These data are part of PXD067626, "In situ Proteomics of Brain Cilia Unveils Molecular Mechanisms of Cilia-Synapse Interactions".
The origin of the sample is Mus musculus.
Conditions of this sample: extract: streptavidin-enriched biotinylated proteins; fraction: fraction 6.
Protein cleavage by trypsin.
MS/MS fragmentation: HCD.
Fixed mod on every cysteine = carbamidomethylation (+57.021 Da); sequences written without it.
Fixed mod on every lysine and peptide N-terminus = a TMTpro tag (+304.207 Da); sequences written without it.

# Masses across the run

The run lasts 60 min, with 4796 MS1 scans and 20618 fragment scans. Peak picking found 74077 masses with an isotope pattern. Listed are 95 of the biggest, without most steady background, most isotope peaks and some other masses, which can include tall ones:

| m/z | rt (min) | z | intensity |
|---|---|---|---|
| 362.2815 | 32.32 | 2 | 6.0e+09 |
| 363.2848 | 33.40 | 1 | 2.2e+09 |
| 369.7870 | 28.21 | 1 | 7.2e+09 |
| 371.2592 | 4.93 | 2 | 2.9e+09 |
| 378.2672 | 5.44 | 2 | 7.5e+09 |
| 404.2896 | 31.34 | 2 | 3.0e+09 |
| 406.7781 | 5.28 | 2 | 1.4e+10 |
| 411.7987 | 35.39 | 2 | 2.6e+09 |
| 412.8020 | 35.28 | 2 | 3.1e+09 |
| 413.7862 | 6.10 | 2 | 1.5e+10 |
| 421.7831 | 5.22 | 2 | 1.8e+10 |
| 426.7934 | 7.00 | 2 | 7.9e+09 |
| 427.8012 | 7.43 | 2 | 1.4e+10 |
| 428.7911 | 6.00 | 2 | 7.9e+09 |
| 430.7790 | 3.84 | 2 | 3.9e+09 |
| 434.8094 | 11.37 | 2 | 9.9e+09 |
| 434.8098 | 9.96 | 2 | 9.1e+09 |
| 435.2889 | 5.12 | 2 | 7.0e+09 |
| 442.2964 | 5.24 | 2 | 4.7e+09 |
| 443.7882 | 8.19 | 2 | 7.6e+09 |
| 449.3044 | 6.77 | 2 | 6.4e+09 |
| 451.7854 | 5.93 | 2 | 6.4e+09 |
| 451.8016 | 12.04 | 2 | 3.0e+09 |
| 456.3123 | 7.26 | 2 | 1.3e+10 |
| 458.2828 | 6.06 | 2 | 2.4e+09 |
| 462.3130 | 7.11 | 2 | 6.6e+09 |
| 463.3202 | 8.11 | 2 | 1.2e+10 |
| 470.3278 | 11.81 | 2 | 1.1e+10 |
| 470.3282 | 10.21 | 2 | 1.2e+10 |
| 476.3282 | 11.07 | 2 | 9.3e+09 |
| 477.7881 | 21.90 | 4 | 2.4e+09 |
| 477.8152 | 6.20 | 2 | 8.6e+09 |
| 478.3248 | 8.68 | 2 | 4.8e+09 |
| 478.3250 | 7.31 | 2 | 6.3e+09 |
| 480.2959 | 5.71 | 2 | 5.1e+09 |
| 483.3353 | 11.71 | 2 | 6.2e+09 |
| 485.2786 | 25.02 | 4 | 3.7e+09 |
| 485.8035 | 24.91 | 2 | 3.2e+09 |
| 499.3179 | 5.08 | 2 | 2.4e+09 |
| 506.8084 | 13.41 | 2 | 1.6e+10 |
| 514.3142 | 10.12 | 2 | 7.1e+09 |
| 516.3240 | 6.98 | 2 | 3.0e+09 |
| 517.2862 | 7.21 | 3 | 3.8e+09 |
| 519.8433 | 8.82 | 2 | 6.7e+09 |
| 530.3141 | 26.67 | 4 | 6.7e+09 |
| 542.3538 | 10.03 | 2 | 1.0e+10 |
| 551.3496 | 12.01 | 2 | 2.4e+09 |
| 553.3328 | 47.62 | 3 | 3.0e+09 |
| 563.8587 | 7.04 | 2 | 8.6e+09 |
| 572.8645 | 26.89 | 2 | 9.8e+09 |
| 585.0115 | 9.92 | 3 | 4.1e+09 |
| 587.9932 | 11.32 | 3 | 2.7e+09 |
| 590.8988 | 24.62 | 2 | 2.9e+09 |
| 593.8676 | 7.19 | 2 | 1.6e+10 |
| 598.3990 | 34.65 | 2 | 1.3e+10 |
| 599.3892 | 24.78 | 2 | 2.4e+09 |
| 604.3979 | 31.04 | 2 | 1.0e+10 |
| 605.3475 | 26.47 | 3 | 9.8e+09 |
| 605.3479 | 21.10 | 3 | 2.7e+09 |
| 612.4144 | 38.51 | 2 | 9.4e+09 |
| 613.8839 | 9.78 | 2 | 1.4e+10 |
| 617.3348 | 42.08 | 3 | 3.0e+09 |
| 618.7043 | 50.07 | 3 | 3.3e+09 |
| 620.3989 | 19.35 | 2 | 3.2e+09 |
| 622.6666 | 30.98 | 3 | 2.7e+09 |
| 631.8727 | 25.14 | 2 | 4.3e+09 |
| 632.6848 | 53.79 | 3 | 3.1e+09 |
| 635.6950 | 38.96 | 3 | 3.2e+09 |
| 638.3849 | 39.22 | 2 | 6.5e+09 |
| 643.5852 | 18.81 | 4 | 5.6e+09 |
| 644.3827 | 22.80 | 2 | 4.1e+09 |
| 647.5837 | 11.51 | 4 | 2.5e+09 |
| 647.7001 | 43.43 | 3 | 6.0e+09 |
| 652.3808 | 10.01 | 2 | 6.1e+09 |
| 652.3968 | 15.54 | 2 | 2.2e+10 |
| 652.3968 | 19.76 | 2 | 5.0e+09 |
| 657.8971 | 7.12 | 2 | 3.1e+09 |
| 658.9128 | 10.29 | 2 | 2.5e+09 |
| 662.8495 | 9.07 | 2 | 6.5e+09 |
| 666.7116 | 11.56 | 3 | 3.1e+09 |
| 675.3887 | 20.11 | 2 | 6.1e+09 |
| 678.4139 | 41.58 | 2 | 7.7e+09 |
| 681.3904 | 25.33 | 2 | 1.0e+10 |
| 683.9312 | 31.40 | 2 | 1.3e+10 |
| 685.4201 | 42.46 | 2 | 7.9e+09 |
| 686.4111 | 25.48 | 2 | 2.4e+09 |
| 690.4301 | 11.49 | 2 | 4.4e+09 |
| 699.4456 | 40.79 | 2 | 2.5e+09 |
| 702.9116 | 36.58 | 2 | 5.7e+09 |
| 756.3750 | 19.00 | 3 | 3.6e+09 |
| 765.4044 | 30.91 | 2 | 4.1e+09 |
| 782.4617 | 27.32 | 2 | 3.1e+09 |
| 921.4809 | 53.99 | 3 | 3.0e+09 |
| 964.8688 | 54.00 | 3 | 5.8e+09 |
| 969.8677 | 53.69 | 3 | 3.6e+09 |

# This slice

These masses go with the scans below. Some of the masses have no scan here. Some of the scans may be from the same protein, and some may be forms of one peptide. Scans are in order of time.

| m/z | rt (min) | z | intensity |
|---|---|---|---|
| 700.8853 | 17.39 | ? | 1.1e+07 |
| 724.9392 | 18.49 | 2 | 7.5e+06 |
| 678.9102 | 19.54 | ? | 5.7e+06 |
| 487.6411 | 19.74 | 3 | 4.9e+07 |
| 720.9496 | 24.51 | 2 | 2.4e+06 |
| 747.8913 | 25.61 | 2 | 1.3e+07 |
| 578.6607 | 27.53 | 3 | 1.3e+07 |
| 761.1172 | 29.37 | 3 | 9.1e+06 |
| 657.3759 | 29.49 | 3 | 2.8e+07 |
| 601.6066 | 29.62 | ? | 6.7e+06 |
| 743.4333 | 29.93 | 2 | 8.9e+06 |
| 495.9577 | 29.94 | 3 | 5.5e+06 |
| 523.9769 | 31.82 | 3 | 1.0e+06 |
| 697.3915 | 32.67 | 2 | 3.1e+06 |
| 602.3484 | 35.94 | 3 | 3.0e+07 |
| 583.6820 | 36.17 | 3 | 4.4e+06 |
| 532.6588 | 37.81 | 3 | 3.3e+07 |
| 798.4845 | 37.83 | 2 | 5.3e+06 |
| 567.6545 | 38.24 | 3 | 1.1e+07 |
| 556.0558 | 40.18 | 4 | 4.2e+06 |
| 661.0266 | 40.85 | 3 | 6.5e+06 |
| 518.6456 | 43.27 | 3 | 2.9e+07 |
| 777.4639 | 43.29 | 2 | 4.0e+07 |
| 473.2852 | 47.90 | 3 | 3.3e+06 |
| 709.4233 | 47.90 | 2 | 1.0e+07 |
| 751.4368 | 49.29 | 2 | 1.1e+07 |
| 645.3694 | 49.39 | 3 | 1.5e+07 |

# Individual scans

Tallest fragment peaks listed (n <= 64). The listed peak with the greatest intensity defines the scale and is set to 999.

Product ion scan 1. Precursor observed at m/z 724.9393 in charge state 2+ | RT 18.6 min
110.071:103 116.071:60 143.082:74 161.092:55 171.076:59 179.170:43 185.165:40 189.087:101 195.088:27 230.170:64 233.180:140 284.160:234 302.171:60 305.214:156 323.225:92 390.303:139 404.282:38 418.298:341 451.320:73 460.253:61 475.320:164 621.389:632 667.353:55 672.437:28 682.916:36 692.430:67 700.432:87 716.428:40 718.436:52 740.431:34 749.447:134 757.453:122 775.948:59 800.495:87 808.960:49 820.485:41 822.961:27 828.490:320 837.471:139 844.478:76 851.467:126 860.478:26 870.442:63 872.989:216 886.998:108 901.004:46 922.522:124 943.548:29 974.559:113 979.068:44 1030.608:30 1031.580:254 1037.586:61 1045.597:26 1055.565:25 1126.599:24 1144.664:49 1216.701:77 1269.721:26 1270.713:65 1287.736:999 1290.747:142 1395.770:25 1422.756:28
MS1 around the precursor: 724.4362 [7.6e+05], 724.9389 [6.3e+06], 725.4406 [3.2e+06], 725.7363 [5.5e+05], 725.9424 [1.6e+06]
Potential peptides: {"LGPQGAP(+15.99)GK": "35%", "IGPQGAP(+15.99)GK": "35%"}
Leucine and isoleucine cannot be told apart here.
Peak identities (top candidate): 305.21 [cleaved tag]; 390.30 [a1]; 418.30 [b1]; 451.32 [y1]; 475.32 [b2]; 621.39 [y3]; 672.44 [a4]; 692.43 [y4]; 700.43 [b4]; 716.43 [prec-NH3(2+)]; 740.43 [b5-NH3]; 749.45 [y5]; 757.45 [b5]; 800.50 [a6]; 828.49 [b6]; 860.48 [y6-NH3]; 974.56 [y7]; 1031.58 [y8]

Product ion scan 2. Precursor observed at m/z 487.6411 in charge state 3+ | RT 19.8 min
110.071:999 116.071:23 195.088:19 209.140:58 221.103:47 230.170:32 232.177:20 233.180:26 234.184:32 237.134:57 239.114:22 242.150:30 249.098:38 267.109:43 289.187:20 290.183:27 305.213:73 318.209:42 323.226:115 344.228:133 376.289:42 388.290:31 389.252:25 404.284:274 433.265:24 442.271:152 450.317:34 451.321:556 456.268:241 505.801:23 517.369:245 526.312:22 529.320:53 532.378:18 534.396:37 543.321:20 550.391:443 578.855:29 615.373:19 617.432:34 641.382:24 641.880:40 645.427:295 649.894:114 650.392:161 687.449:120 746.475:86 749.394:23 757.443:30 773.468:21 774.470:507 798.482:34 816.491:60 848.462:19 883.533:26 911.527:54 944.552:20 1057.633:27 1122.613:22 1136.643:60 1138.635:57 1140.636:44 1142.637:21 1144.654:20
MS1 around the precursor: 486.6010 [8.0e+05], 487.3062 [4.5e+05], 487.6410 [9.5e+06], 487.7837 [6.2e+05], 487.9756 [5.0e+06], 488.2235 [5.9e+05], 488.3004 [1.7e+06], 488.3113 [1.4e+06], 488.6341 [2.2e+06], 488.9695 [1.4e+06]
Potential peptides: {"VLQEHVK": "99%"}
Peak identities: 110.07 [H immonium]; 209.14 [internal-HV-CO]; 237.13 [internal-HV]; 239.11 [internal-EH-CO]; 242.15 [internal-LQ]; 249.10 [internal-EH-H2O]; 267.11 [internal-EH]; 305.21 [cleaved tag]; 344.23 [y3(2+)]; 376.29 [a1]; 404.28 [b1]; 451.32 [y1]; 456.27 [b5(2+)]; 505.80 [b6(2+)]; 517.37 [b2]; 529.32 [y6(2+)]; 532.38 [y2-H2O]; 550.39 [y2]; 617.43 [a3]; 645.43 [b3]; 687.45 [y3]; 746.48 [a4]; 757.44 [b4-NH3]; 774.47 [b4]; 798.48 [y4-H2O]; 816.49 [y4]; 883.53 [a5]; 911.53 [b5]; 944.55 [y5]; 1057.63 [y6]

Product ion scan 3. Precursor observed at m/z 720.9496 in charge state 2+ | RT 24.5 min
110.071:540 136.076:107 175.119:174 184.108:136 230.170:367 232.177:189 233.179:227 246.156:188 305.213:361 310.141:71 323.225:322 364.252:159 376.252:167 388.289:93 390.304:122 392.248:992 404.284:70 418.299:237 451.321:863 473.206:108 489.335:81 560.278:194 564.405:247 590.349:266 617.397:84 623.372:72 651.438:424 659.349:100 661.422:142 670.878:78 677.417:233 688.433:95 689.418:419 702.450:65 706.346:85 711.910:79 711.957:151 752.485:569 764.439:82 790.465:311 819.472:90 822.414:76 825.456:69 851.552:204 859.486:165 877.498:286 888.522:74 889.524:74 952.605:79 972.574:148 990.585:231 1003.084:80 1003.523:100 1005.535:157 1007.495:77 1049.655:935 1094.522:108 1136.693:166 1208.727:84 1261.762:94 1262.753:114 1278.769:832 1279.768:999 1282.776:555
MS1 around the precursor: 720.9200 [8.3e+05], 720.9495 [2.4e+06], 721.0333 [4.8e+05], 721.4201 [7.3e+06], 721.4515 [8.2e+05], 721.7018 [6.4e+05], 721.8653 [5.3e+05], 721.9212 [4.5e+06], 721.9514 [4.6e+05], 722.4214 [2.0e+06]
Potential peptides: {"SPTVTSIK": "99%"}
Peak identities: 305.21 [cleaved tag]; 364.25 [a1]; 392.25 [b1]; 451.32 [y1]; 564.41 [y2]; 590.35 [b3]; 651.44 [y3]; 661.42 [a4]; 689.42 [b4]; 752.49 [y4]; 790.47 [b5]; 851.55 [y5]; 859.49 [b6-H2O]; 877.50 [b6]; 952.61 [y6]; 972.57 [b7-H2O]; 990.59 [b7]; 1049.66 [y7]

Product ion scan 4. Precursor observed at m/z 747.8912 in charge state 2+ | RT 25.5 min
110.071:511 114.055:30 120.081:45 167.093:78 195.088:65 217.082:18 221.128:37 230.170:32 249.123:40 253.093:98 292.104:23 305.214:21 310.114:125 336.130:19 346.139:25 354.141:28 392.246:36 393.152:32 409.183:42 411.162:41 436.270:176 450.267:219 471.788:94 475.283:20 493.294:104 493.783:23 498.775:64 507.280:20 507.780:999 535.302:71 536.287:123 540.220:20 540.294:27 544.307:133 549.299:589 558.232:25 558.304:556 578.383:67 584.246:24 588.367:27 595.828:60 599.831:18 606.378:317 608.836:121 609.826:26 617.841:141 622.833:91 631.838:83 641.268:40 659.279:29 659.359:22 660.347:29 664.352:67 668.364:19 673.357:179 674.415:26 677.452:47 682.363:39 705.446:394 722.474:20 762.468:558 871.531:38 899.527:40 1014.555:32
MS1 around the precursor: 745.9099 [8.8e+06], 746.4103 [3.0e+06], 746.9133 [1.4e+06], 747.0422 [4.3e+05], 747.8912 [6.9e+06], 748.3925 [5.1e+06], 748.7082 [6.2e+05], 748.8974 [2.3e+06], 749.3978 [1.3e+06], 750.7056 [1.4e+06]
Potential peptides: no peptide assigned

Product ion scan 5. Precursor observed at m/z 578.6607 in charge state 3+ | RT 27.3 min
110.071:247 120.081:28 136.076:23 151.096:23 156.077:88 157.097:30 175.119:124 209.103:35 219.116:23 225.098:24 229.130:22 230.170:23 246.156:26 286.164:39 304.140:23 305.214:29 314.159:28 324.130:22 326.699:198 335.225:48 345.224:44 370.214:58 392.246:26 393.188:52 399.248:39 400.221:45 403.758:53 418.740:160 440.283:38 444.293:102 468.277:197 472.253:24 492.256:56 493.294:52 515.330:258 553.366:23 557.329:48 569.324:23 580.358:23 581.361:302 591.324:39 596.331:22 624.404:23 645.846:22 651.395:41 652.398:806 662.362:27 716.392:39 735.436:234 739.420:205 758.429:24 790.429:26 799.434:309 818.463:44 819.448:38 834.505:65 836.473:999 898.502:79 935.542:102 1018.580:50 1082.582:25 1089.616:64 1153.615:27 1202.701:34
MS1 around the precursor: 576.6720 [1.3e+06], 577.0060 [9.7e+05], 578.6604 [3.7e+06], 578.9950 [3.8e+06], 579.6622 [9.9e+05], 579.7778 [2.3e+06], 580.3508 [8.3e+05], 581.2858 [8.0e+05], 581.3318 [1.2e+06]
Potential peptides: {"YLAM(+15.99)VPSHAVVAR": "99%"}
Peak identities: 110.07 [H immonium]; 136.08 [Y immonium]; 175.12 [y1]; 209.10 [internal-HA]; 225.10 [internal-SH]; 229.13 [y2-NH3]; 246.16 [y2]; 305.21 [cleaved tag]; 326.70 [y6(2+)]; 345.22 [y3]; 370.21 [y7(2+)]; 393.19 [internal-PSHA]; 418.74 [y8(2+)]; 440.28 [a1]; 444.29 [y4]; 468.28 [b1]; 492.26 [internal-PSHAV]; 515.33 [y5]; 553.37 [a2]; 557.33 [prec-CH4SO(3+)]; 581.36 [b2]; 591.32 [internal-PSHAVV]; 624.40 [a3]; 645.85 [b9(2+)]; 652.40 [b3]; 735.44 [b4-CH4SO]; 739.42 [y7]; 799.43 [b4]; 818.46 [y8-H2O]; 819.45 [y8-NH3]; 834.51 [b5-CH4SO]; 836.47 [y8]; 898.50 [b5]; 935.54 [y9]; 1018.58 [y10-CH4SO]; 1082.58 [b7]; 1089.62 [y11-CH4SO]; 1153.62 [y11]; 1202.70 [y12-CH4SO]

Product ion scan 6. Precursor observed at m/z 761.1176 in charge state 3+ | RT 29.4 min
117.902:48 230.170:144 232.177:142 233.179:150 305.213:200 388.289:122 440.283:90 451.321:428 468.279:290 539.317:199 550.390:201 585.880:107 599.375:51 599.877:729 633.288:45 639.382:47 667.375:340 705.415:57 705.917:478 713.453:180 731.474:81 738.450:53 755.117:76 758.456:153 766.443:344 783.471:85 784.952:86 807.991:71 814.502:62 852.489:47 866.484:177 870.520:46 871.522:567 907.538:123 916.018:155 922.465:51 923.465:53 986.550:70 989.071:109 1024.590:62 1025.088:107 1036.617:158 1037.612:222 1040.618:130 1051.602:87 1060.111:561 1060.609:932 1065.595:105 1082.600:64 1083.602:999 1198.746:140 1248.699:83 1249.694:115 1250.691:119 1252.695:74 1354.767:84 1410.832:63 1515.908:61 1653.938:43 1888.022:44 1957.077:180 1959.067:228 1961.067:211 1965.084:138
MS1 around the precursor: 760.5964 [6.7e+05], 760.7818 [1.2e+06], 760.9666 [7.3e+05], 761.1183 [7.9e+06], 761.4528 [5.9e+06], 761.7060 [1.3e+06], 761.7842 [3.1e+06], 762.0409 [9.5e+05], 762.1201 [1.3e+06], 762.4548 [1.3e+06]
Potential peptides: {"YAQVKPDGTYVK": "99%"}
Peak identities: 305.21 [cleaved tag]; 440.28 [a1]; 451.32 [y1]; 468.28 [b1]; 539.32 [b2]; 550.39 [y2]; 599.88 [b5(2+)]; 633.29 [internal-PDGTYV]; 639.38 [a3]; 667.38 [b3]; 705.92 [b7(2+)]; 713.45 [y3]; 731.47 [internal-AQVK]; 738.45 [a4]; 755.12 [prec-H2O(3+)]; 758.46 [y8(2+)]; 766.44 [b4]; 784.95 [b9(2+)]; 807.99 [y9(2+)]; 814.50 [y4]; 866.48 [b10(2+)]; 871.52 [y5]; 907.54 [y11(2+)]; 916.02 [b11(2+)]; 986.55 [y6]; 1065.60 [y7-H2O]; 1083.60 [y7]; 1198.75 [b5]; 1410.83 [b7]; 1515.91 [y8]

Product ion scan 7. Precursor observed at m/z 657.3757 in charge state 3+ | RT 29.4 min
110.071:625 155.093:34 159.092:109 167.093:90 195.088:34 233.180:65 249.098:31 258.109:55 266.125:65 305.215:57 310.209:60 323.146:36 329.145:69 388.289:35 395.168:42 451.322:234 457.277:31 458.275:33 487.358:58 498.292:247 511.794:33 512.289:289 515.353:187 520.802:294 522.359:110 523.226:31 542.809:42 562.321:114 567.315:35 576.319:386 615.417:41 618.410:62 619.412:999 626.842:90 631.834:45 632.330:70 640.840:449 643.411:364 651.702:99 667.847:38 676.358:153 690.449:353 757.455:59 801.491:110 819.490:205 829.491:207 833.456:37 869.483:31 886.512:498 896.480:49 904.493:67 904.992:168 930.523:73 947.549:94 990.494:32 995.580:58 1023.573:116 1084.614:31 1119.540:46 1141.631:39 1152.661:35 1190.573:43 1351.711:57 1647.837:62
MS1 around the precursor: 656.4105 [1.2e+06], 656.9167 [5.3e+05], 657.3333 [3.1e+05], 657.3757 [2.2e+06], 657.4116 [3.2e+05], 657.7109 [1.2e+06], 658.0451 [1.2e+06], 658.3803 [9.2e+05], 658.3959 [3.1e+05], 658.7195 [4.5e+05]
Potential peptides: {"PIQWGHQEAPAK": "99%"}
Peak identities: 110.07 [H immonium]; 159.09 [W immonium]; 167.09 [internal-GH-CO]; 195.09 [internal-GH]; 258.11 [internal-QE]; 266.13 [internal-HQ]; 305.22 [cleaved tag]; 310.21 [y3(2+)]; 323.15 [internal-GHQ]; 329.15 [internal-QEA]; 395.17 [internal-HQE]; 451.32 [y1]; 487.36 [a2]; 512.29 [b6(2+)]; 515.35 [b2]; 522.36 [y2]; 542.81 [y7(2+)]; 567.32 [b7-H2O(2+)]; 576.32 [b7(2+)]; 615.42 [a3]; 619.41 [y3]; 631.83 [b8-H2O(2+)]; 632.33 [b8-NH3(2+)]; 640.84 [b8(2+)]; 643.41 [b3]; 651.70 [prec-NH3(3+)]; 667.85 [b9-NH3(2+)]; 676.36 [b9(2+)]; 690.45 [y4]; 801.49 [a4]; 819.49 [y5]; 829.49 [b4]; 869.48 [b5-NH3]; 886.51 [b5]; 930.52 [y6-NH3]; 947.55 [y6]; 995.58 [a6]; 1023.57 [b6]; 1084.61 [y7]; 1141.63 [y8]; 1351.71 [b9]

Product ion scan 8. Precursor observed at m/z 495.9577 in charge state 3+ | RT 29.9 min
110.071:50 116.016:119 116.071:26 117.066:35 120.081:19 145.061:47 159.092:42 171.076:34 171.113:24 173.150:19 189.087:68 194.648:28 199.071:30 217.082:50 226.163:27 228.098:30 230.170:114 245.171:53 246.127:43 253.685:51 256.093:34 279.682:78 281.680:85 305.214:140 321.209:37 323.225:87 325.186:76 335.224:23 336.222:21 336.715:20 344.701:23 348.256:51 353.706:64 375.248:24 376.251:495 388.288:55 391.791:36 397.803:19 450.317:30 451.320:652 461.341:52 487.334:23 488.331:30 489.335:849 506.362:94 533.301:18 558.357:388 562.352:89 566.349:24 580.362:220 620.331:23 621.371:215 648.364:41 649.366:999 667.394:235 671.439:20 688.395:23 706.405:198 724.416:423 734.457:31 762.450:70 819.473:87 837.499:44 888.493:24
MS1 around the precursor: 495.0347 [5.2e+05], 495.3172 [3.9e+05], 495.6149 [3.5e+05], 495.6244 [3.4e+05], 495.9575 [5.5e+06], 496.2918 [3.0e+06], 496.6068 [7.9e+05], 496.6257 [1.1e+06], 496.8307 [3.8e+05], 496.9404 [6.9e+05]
Potential peptides: {"ALCIGSEK": "99%"}
Peak identities: 117.07 [internal-GS-CO]; 145.06 [internal-GS]; 171.11 [internal-IG]; 189.09 [internal-SE-CO]; 199.07 [internal-SE-H2O]; 217.08 [internal-SE]; 226.16 [y1(2+)]; 281.68 [y2-H2O(2+)]; 305.21 [cleaved tag]; 348.26 [a1]; 353.71 [y4-H2O(2+)]; 376.25 [b1]; 451.32 [y1]; 461.34 [a2]; 489.34 [b2]; 562.35 [y2-H2O]; 580.36 [y2]; 621.37 [a3]; 649.37 [b3]; 667.39 [y3]; 706.41 [y4-H2O]; 724.42 [y4]; 734.46 [a4]; 762.45 [b4]; 819.47 [b5]; 837.50 [y5]; 888.49 [b6-H2O]

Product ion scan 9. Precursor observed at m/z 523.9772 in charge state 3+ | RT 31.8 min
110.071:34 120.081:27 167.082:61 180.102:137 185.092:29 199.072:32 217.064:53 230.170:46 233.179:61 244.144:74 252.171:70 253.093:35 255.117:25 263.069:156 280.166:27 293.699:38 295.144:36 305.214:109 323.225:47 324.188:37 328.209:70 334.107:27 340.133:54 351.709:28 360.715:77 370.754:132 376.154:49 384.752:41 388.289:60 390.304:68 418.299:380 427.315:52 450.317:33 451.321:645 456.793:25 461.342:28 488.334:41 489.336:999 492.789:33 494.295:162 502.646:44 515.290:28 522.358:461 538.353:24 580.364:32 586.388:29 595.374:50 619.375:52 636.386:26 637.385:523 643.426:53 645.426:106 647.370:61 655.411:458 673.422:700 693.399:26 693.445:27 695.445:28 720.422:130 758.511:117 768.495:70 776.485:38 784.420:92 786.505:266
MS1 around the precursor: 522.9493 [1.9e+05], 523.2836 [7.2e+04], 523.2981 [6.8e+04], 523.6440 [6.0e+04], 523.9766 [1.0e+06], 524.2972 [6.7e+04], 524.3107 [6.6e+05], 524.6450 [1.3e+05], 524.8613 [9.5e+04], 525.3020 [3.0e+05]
Potential peptides: {"LAPSLM(+15.99)DAK": "99%"}
Peak identities: 167.08 [internal-PS-H2O]; 185.09 [internal-PS]; 263.07 [internal-M(+15.99)D]; 305.21 [cleaved tag]; 334.11 [internal-M(+15.99)DA]; 376.15 [internal-LM(+15.99)D]; 390.30 [a1]; 418.30 [b1]; 451.32 [y1]; 461.34 [a2]; 489.34 [b2]; 502.65 [prec-CH4SO(3+)]; 522.36 [y2]; 586.39 [b3]; 619.38 [y3-H2O]; 637.39 [y3]; 645.43 [a4]; 655.41 [b4-H2O]; 673.42 [b4]; 720.42 [y4-CH4SO]; 758.51 [a5]; 768.50 [b5-H2O]; 784.42 [y4]; 786.51 [b5]

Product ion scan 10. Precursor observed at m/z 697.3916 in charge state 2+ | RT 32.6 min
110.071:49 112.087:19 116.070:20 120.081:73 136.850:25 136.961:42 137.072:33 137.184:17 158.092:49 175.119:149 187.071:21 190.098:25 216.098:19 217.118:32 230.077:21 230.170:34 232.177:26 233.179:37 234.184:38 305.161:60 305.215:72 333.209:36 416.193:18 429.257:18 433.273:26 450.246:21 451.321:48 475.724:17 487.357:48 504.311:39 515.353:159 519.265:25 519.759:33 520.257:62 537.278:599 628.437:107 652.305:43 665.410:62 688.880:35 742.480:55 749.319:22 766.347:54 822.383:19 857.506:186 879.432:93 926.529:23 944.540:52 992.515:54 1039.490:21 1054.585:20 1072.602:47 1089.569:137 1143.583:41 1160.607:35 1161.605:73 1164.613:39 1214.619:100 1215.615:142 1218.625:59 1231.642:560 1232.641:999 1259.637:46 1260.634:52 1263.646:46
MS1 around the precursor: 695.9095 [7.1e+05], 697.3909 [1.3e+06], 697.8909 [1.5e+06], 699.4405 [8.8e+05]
Potential peptides: {"PLLNDSQFR": "99%"}
Peak identities: 112.09 [R-NH3 immonium]; 120.08 [F immonium]; 158.09 [y1-NH3]; 175.12 [y1]; 305.16 [y2-NH3]; 305.22 [cleaved tag]; 450.25 [y3]; 487.36 [a2]; 515.35 [b2]; 519.27 [y4-H2O]; 520.26 [y4-NH3]; 537.28 [y4]; 628.44 [b3]; 652.31 [y5]; 688.88 [prec-NH3(2+)]; 742.48 [b4]; 749.32 [y6-NH3]; 766.35 [y6]; 857.51 [b5]; 879.43 [y7]; 926.53 [b6-H2O]; 944.54 [b6]; 992.52 [y8]; 1054.59 [b7-H2O]; 1072.60 [b7]

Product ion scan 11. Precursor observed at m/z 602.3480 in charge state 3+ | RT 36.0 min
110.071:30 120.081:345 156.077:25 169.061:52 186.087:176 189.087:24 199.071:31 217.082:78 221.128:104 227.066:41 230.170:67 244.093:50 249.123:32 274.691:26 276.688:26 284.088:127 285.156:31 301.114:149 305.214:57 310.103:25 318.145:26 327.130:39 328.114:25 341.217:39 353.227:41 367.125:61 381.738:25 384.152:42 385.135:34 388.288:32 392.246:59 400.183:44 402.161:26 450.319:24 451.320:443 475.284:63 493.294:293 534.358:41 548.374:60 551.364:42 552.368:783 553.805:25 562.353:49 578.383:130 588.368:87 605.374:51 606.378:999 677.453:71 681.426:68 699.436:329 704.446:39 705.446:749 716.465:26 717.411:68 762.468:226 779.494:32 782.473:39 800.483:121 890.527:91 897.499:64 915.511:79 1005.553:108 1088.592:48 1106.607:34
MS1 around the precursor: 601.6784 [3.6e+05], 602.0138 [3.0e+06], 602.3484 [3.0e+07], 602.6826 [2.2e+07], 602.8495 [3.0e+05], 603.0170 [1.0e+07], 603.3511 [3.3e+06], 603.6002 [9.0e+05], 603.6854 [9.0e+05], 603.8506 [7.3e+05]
Potential peptides: {"STLVGQDTFTK": "75%"}
Peak identities: 120.08 [F immonium]; 186.09 [internal-GQ]; 189.09 [internal-DT-CO]; 199.07 [internal-DT-H2O]; 217.08 [internal-DT]; 221.13 [internal-TF-CO]; 244.09 [internal-QD]; 249.12 [internal-TF]; 276.69 [y2(2+)]; 285.16 [internal-VGQ]; 301.11 [internal-GQD]; 305.21 [cleaved tag]; 341.22 [y3-H2O(2+)]; 392.25 [b1]; 400.18 [internal-VGQD]; 402.16 [internal-GQDT]; 451.32 [y1]; 475.28 [b2-H2O]; 493.29 [b2]; 534.36 [y2-H2O]; 552.37 [y2]; 578.38 [a3]; 588.37 [b3-H2O]; 606.38 [b3]; 677.45 [a4]; 681.43 [y3-H2O]; 699.44 [y3]; 705.45 [b4]; 762.47 [b5]; 782.47 [y4-H2O]; 800.48 [y4]; 890.53 [b6]; 897.50 [y5-H2O]; 915.51 [y5]; 1005.55 [b7]; 1088.59 [b8-H2O]; 1106.61 [b8]

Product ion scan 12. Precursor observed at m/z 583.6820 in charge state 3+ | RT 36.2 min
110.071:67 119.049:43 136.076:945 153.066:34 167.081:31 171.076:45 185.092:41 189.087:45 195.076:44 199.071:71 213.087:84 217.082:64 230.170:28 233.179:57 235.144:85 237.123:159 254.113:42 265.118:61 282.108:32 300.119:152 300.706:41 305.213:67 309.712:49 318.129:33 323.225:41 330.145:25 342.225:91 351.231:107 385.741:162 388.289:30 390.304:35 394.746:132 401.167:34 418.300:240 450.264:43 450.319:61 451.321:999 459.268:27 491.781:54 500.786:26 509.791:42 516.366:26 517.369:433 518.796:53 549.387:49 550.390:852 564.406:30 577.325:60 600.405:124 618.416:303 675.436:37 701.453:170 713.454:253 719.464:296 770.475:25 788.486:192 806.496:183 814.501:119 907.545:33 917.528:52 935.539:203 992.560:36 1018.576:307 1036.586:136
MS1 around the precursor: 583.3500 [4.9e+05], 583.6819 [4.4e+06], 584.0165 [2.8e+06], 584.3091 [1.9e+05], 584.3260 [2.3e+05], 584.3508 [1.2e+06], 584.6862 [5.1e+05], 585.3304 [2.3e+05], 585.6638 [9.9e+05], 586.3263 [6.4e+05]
Potential peptides: {"LVTTSETYVK": "99%"}
Peak identities: 136.08 [Y immonium]; 171.08 [internal-TS-H2O]; 189.09 [internal-TS]; 199.07 [internal-SE-H2O]; 217.08 [internal-SE]; 237.12 [internal-TY-CO]; 265.12 [internal-TY]; 300.12 [internal-TSE-H2O]; 305.21 [cleaved tag]; 318.13 [internal-TSE]; 390.30 [a1]; 418.30 [b1]; 451.32 [y1]; 517.37 [b2]; 550.39 [y2]; 600.41 [b3-H2O]; 618.42 [b3]; 701.45 [b4-H2O]; 713.45 [y3]; 719.46 [b4]; 788.49 [b5-H2O]; 806.50 [b5]; 814.50 [y4]; 907.55 [a6]; 917.53 [b6-H2O]; 935.54 [b6]; 1018.58 [b7-H2O]; 1036.59 [b7]

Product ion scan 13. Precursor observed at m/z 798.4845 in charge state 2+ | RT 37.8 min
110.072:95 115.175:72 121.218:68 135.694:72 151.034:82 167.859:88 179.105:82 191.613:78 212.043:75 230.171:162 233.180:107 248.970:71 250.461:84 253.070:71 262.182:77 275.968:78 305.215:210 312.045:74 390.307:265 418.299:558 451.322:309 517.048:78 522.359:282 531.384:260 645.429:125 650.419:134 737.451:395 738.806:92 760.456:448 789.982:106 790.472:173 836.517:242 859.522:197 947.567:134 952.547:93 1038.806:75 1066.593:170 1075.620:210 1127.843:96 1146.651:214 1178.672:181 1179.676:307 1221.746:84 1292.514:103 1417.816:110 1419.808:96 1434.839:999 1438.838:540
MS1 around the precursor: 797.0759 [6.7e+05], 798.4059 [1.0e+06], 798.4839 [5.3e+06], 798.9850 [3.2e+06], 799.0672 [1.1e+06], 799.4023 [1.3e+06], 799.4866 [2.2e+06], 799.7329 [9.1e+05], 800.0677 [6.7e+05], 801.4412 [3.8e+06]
Potential peptides: {"ILNDVSQAK": "99%"}
Peak identities: 305.22 [cleaved tag]; 390.31 [a1]; 418.30 [b1]; 451.32 [y1]; 522.36 [y2]; 531.38 [b2]; 645.43 [b3]; 650.42 [y3]; 737.45 [y4]; 760.46 [b4]; 789.98 [prec-NH3(2+)]; 836.52 [y5]; 859.52 [b5]; 1178.67 [y8]

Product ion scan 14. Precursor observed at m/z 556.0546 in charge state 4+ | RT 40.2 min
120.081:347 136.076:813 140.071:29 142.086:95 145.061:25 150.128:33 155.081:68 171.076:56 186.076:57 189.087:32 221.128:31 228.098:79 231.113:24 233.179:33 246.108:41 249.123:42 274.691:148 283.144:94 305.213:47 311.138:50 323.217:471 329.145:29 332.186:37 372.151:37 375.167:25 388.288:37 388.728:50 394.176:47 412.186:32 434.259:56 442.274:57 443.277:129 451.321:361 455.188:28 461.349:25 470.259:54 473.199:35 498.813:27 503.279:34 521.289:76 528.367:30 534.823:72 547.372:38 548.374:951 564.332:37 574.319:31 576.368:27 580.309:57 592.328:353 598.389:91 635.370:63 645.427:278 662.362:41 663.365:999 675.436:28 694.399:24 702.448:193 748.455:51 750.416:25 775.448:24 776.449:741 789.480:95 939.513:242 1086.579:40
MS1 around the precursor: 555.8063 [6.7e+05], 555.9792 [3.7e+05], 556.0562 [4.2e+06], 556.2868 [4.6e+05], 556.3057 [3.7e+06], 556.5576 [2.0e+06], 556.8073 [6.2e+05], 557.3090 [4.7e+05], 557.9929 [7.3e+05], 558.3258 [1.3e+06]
Potential peptides: {"ESAAIYFTSGTSGPPK": "99%"}
Peak identities: 120.08 [F immonium]; 136.08 [Y immonium]; 145.06 [internal-SG]; 155.08 [internal-GP]; 171.08 [internal-TS-H2O]; 189.09 [internal-TS]; 221.13 [internal-FT-CO]; 228.10 [internal-TSG-H2O]; 231.11 [internal-FT-H2O]; 246.11 [internal-TSG]; 249.12 [internal-FT]; 274.69 [y2(2+)]; 283.14 [internal-YF-CO]; 305.21 [cleaved tag]; 311.14 [internal-YF]; 323.22 [y3(2+)]; 394.18 [internal-YFT-H2O]; 412.19 [internal-YFT]; 434.26 [b1]; 451.32 [y1]; 503.28 [b2-H2O]; 521.29 [b2]; 548.37 [y2]; 564.33 [a3]; 574.32 [b3-H2O]; 592.33 [b3]; 635.37 [a4]; 645.43 [y3]; 663.37 [b4]; 702.45 [y4]; 748.46 [a5]; 776.45 [b5]; 789.48 [y5]; 939.51 [b6]; 1086.58 [b7]

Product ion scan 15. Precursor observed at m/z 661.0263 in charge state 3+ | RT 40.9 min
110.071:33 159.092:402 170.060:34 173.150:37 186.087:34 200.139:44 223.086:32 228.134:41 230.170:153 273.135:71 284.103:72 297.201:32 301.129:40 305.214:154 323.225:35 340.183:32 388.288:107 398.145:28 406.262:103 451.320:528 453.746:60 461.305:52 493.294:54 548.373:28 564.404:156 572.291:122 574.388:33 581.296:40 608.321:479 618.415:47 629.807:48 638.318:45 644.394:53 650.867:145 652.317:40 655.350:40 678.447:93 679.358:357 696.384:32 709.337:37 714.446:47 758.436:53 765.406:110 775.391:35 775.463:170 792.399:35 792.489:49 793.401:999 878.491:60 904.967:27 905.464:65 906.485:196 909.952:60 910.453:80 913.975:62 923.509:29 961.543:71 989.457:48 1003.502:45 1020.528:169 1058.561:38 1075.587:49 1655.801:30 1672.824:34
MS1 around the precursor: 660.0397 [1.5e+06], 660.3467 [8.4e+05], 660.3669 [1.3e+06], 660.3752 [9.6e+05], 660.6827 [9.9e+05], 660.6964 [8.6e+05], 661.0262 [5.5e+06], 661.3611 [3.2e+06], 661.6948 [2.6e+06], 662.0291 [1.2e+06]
Potential peptides: {"TSDANINWN(-17.03)NLK": "70%", "TSDANINWNN(-17.03)LK": "5%"}
These differ only in where the modification sits.
Peak identities (top candidate): 159.09 [W immonium]; 186.09 [internal-AN]; 200.14 [internal-NI-CO]; 228.13 [internal-NI]; 273.14 [internal-NW-CO]; 284.10 [internal-WN(-17.03)]; 301.13 [internal-NW]; 305.21 [cleaved tag]; 398.15 [internal-NWN(-17.03)]; 406.26 [b1]; 451.32 [y1]; 493.29 [b2]; 564.40 [y2]; 608.32 [b3]; 655.35 [prec-NH3(3+)]; 678.45 [y3]; 679.36 [b4]; 758.44 [y4-NH3]; 765.41 [a5]; 775.39 [b5-H2O]; 775.46 [y4]; 793.40 [b5]; 878.49 [a6]; 906.49 [b6]; 961.54 [y5]; 1003.50 [b7-NH3]; 1020.53 [b7]; 1058.56 [y6-NH3]; 1075.59 [y6]

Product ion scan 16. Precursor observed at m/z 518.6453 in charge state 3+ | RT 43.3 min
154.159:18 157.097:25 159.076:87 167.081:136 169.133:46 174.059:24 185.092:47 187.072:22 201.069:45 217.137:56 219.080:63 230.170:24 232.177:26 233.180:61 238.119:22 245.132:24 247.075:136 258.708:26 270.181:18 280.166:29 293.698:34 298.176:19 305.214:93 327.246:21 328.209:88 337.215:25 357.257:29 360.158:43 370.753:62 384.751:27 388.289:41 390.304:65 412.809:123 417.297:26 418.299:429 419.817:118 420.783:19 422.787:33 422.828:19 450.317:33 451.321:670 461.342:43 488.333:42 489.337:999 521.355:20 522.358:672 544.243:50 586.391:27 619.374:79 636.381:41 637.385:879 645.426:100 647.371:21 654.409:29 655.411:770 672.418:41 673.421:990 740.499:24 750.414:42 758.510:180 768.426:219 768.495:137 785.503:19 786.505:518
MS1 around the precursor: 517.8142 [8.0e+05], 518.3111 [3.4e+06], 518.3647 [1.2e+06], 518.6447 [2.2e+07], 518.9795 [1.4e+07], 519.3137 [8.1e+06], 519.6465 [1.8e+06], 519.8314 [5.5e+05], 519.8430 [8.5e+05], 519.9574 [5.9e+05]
Relative to scan 9, the neutral mass is about 16.00 Da lighter. Shared peaks include scan 9's b1, b2, b3, b4, b5, y1, y2 and y3. Shifted by that mass: scan 9's y4 to 768.43.
Potential peptides: {"LAPSLMDAK": "99%"}
Peak identities: 157.10 [internal-PS-CO]; 159.08 [internal-DA-CO]; 167.08 [internal-PS-H2O]; 185.09 [internal-PS]; 187.07 [internal-DA]; 217.14 [internal-LM-CO]; 219.08 [internal-MD-CO]; 245.13 [internal-LM]; 247.08 [internal-MD]; 280.17 [internal-PSL-H2O]; 298.18 [internal-PSL]; 305.21 [cleaved tag]; 360.16 [internal-LMD]; 390.30 [a1]; 418.30 [b1]; 451.32 [y1]; 461.34 [a2]; 489.34 [b2]; 522.36 [y2]; 544.24 [internal-PSLMD]; 586.39 [b3]; 619.37 [y3-H2O]; 637.39 [y3]; 645.43 [a4]; 655.41 [b4-H2O]; 673.42 [b4]; 750.41 [y4-H2O]; 758.51 [a5]; 768.43 [y4]; 768.50 [b5-H2O]; 786.51 [b5]

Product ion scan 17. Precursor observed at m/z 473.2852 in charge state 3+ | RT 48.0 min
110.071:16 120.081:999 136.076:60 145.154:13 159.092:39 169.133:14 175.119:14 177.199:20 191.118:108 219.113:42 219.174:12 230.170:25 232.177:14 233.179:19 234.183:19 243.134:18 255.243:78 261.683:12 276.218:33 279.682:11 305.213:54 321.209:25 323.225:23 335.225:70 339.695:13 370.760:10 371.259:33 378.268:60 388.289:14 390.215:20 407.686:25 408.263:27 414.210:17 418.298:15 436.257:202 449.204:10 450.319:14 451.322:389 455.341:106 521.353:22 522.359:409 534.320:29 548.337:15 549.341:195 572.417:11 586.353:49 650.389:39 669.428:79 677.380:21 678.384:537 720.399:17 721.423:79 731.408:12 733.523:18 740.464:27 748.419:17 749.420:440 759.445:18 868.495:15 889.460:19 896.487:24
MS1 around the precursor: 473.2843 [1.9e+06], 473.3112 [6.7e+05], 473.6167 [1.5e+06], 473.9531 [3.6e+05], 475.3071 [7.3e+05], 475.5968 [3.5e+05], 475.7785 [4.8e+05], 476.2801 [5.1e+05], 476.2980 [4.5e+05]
Potential peptides: {"MLEAFAK": "98%"}
Peak identities: 120.08 [F immonium]; 191.12 [internal-AF-CO]; 219.11 [internal-AF]; 243.13 [internal-LE]; 261.68 [y2(2+)]; 305.21 [cleaved tag]; 408.26 [a1]; 436.26 [b1]; 451.32 [y1]; 522.36 [y2]; 549.34 [b2]; 650.39 [a3]; 669.43 [y3]; 678.38 [b3]; 721.42 [a4]; 731.41 [b4-H2O]; 740.46 [y4]; 749.42 [b4]; 868.50 [a5]; 896.49 [b5]

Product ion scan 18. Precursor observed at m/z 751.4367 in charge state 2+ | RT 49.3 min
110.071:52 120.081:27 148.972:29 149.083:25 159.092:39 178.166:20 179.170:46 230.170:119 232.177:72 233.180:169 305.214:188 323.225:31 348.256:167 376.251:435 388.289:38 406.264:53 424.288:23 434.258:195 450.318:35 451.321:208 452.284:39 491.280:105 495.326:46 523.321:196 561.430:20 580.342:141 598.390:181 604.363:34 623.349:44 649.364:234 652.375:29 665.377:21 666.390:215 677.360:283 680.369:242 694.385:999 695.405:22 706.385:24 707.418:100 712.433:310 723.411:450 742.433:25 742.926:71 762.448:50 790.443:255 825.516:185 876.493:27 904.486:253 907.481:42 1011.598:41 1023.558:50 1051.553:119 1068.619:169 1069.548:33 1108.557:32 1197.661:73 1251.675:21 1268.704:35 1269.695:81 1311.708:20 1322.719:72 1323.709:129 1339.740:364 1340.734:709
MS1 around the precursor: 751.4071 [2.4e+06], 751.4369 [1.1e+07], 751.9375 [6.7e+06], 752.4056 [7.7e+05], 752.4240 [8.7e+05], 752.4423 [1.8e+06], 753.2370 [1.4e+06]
Potential peptides: {"EGWLNFK": "99%"}
Peak identities: 120.08 [F immonium]; 159.09 [W immonium]; 305.21 [cleaved tag]; 406.26 [a1]; 434.26 [b1]; 451.32 [y1]; 491.28 [b2]; 598.39 [y2]; 649.36 [a3]; 677.36 [b3]; 695.41 [y3-NH3]; 712.43 [y3]; 742.43 [prec-H2O(2+)]; 742.93 [prec-NH3(2+)]; 762.45 [a4]; 790.44 [b4]; 825.52 [y4]; 876.49 [a5]; 904.49 [b5]; 1011.60 [y5]; 1023.56 [a6]; 1051.55 [b6]; 1068.62 [y6]

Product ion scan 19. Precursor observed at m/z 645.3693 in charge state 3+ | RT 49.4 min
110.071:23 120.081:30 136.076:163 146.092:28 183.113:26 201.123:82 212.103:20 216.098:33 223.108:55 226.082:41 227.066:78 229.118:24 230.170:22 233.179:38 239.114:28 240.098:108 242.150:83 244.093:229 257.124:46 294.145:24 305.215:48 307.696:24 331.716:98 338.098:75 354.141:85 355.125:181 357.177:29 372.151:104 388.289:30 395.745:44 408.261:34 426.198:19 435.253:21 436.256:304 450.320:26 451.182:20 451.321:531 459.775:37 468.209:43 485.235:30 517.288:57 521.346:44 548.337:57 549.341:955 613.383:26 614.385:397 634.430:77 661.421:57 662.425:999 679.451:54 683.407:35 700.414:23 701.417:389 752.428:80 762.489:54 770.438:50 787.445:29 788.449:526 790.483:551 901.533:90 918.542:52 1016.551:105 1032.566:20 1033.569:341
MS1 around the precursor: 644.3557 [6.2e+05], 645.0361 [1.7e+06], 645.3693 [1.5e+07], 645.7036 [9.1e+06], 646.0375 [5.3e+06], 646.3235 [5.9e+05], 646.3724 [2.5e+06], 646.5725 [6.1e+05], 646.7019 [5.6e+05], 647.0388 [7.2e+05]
Potential peptides: {"MLLQQDLSSYK": "99%"}
Peak identities: 136.08 [Y immonium]; 183.11 [internal-LS-H2O]; 201.12 [internal-LS]; 216.10 [internal-QD-CO]; 229.12 [internal-DL]; 242.15 [internal-LQ]; 244.09 [internal-QD]; 257.12 [internal-QQ]; 305.22 [cleaved tag]; 307.70 [y2(2+)]; 357.18 [internal-QDL]; 372.15 [internal-QQD]; 408.26 [a1]; 436.26 [b1]; 451.32 [y1]; 485.24 [internal-LQQD]; 521.35 [a2]; 549.34 [b2]; 614.39 [y2]; 634.43 [a3]; 662.43 [b3]; 683.41 [y3-H2O]; 701.42 [y3]; 762.49 [a4]; 770.44 [y4-H2O]; 788.45 [y4]; 790.48 [b4]; 901.53 [y5]; 918.54 [b5]; 1033.57 [b6]

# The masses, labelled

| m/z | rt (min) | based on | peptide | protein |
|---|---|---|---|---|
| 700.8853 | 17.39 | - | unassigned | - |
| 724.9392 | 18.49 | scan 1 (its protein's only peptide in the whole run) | LGPQGAP(+15.99)GK (only a guess) | Col5a2 (or a close relative), if the peptide is right (rests on one peptide) |
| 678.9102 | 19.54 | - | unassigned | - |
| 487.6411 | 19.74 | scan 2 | VLQEHVK | Acsm2 |
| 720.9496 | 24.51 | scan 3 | SPTVTSIK | Acox1 |
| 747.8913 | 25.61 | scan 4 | unassigned | - |
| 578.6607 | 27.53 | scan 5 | YLAM(+15.99)VPSHAVVAR | TF of Bos taurus, a contaminant |
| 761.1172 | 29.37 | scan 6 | YAQVKPDGTYVK | Acox1 |
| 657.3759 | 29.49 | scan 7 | PIQWGHQEAPAK | Acsm2 |
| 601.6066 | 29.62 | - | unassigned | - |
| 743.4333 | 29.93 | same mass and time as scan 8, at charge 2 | ALCIGSEK | TF of Bos taurus, a contaminant |
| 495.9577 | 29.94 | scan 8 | ALCIGSEK | TF of Bos taurus, a contaminant |
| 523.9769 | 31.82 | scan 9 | LAPSLM(+15.99)DAK | Keg1 |
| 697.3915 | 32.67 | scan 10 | PLLNDSQFR | Cpt2 |
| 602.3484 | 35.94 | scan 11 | STLVGQDTFTK (uncertain) | - |
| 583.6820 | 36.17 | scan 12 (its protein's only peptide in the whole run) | LVTTSETYVK | Myo5b (rests on one peptide) |
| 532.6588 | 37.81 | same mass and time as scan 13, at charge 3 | ILNDVSQAK | Crot |
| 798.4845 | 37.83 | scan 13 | ILNDVSQAK | Crot |
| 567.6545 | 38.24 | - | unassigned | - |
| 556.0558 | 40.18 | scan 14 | ESAAIYFTSGTSGPPK | Acsm2 |
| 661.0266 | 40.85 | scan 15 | TSDANINWN(-17.03)NLK (uncertain) | TF of Bos taurus, a contaminant, if the peptide is right |
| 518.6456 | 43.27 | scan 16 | LAPSLMDAK | Keg1 |
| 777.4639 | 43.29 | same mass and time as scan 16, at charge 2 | LAPSLMDAK | Keg1 |
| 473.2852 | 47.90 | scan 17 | MLEAFAK | Crot |
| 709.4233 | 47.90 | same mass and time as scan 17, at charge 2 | MLEAFAK | Crot |
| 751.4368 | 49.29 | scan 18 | EGWLNFK | Acsm2 |
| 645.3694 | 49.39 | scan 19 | MLLQQDLSSYK | Acsm2 |

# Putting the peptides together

- Scans 2, 7, 14, 18 and 19: 5 peptides of Acyl-coenzyme A synthetase ACSM2, mitochondrial (Acsm2, Q8K0L3). These scans cover residues 32-43, 189-195, 214-229, 318-328 and 527-533 of its 575 residues.
- Scans 3 and 6: 2 peptides of Peroxisomal acyl-coenzyme A oxidase 1 (Acox1, Q9R0H0). These scans cover residues 167-174 and 256-267 of its 661 residues.
- Scans 5 and 8: 2 peptides of Serotransferrin (TF, Q29443, Bos taurus), a common contaminant. These scans cover residues 265-277 and 519-526 of its 704 residues. Scan 15 may belong here too.
- Scans 13 and 17: 2 peptides of Peroxisomal carnitine O-octanoyltransferase (Crot, Q9DC50). These scans cover residues 376-384 and 483-489 of its 612 residues.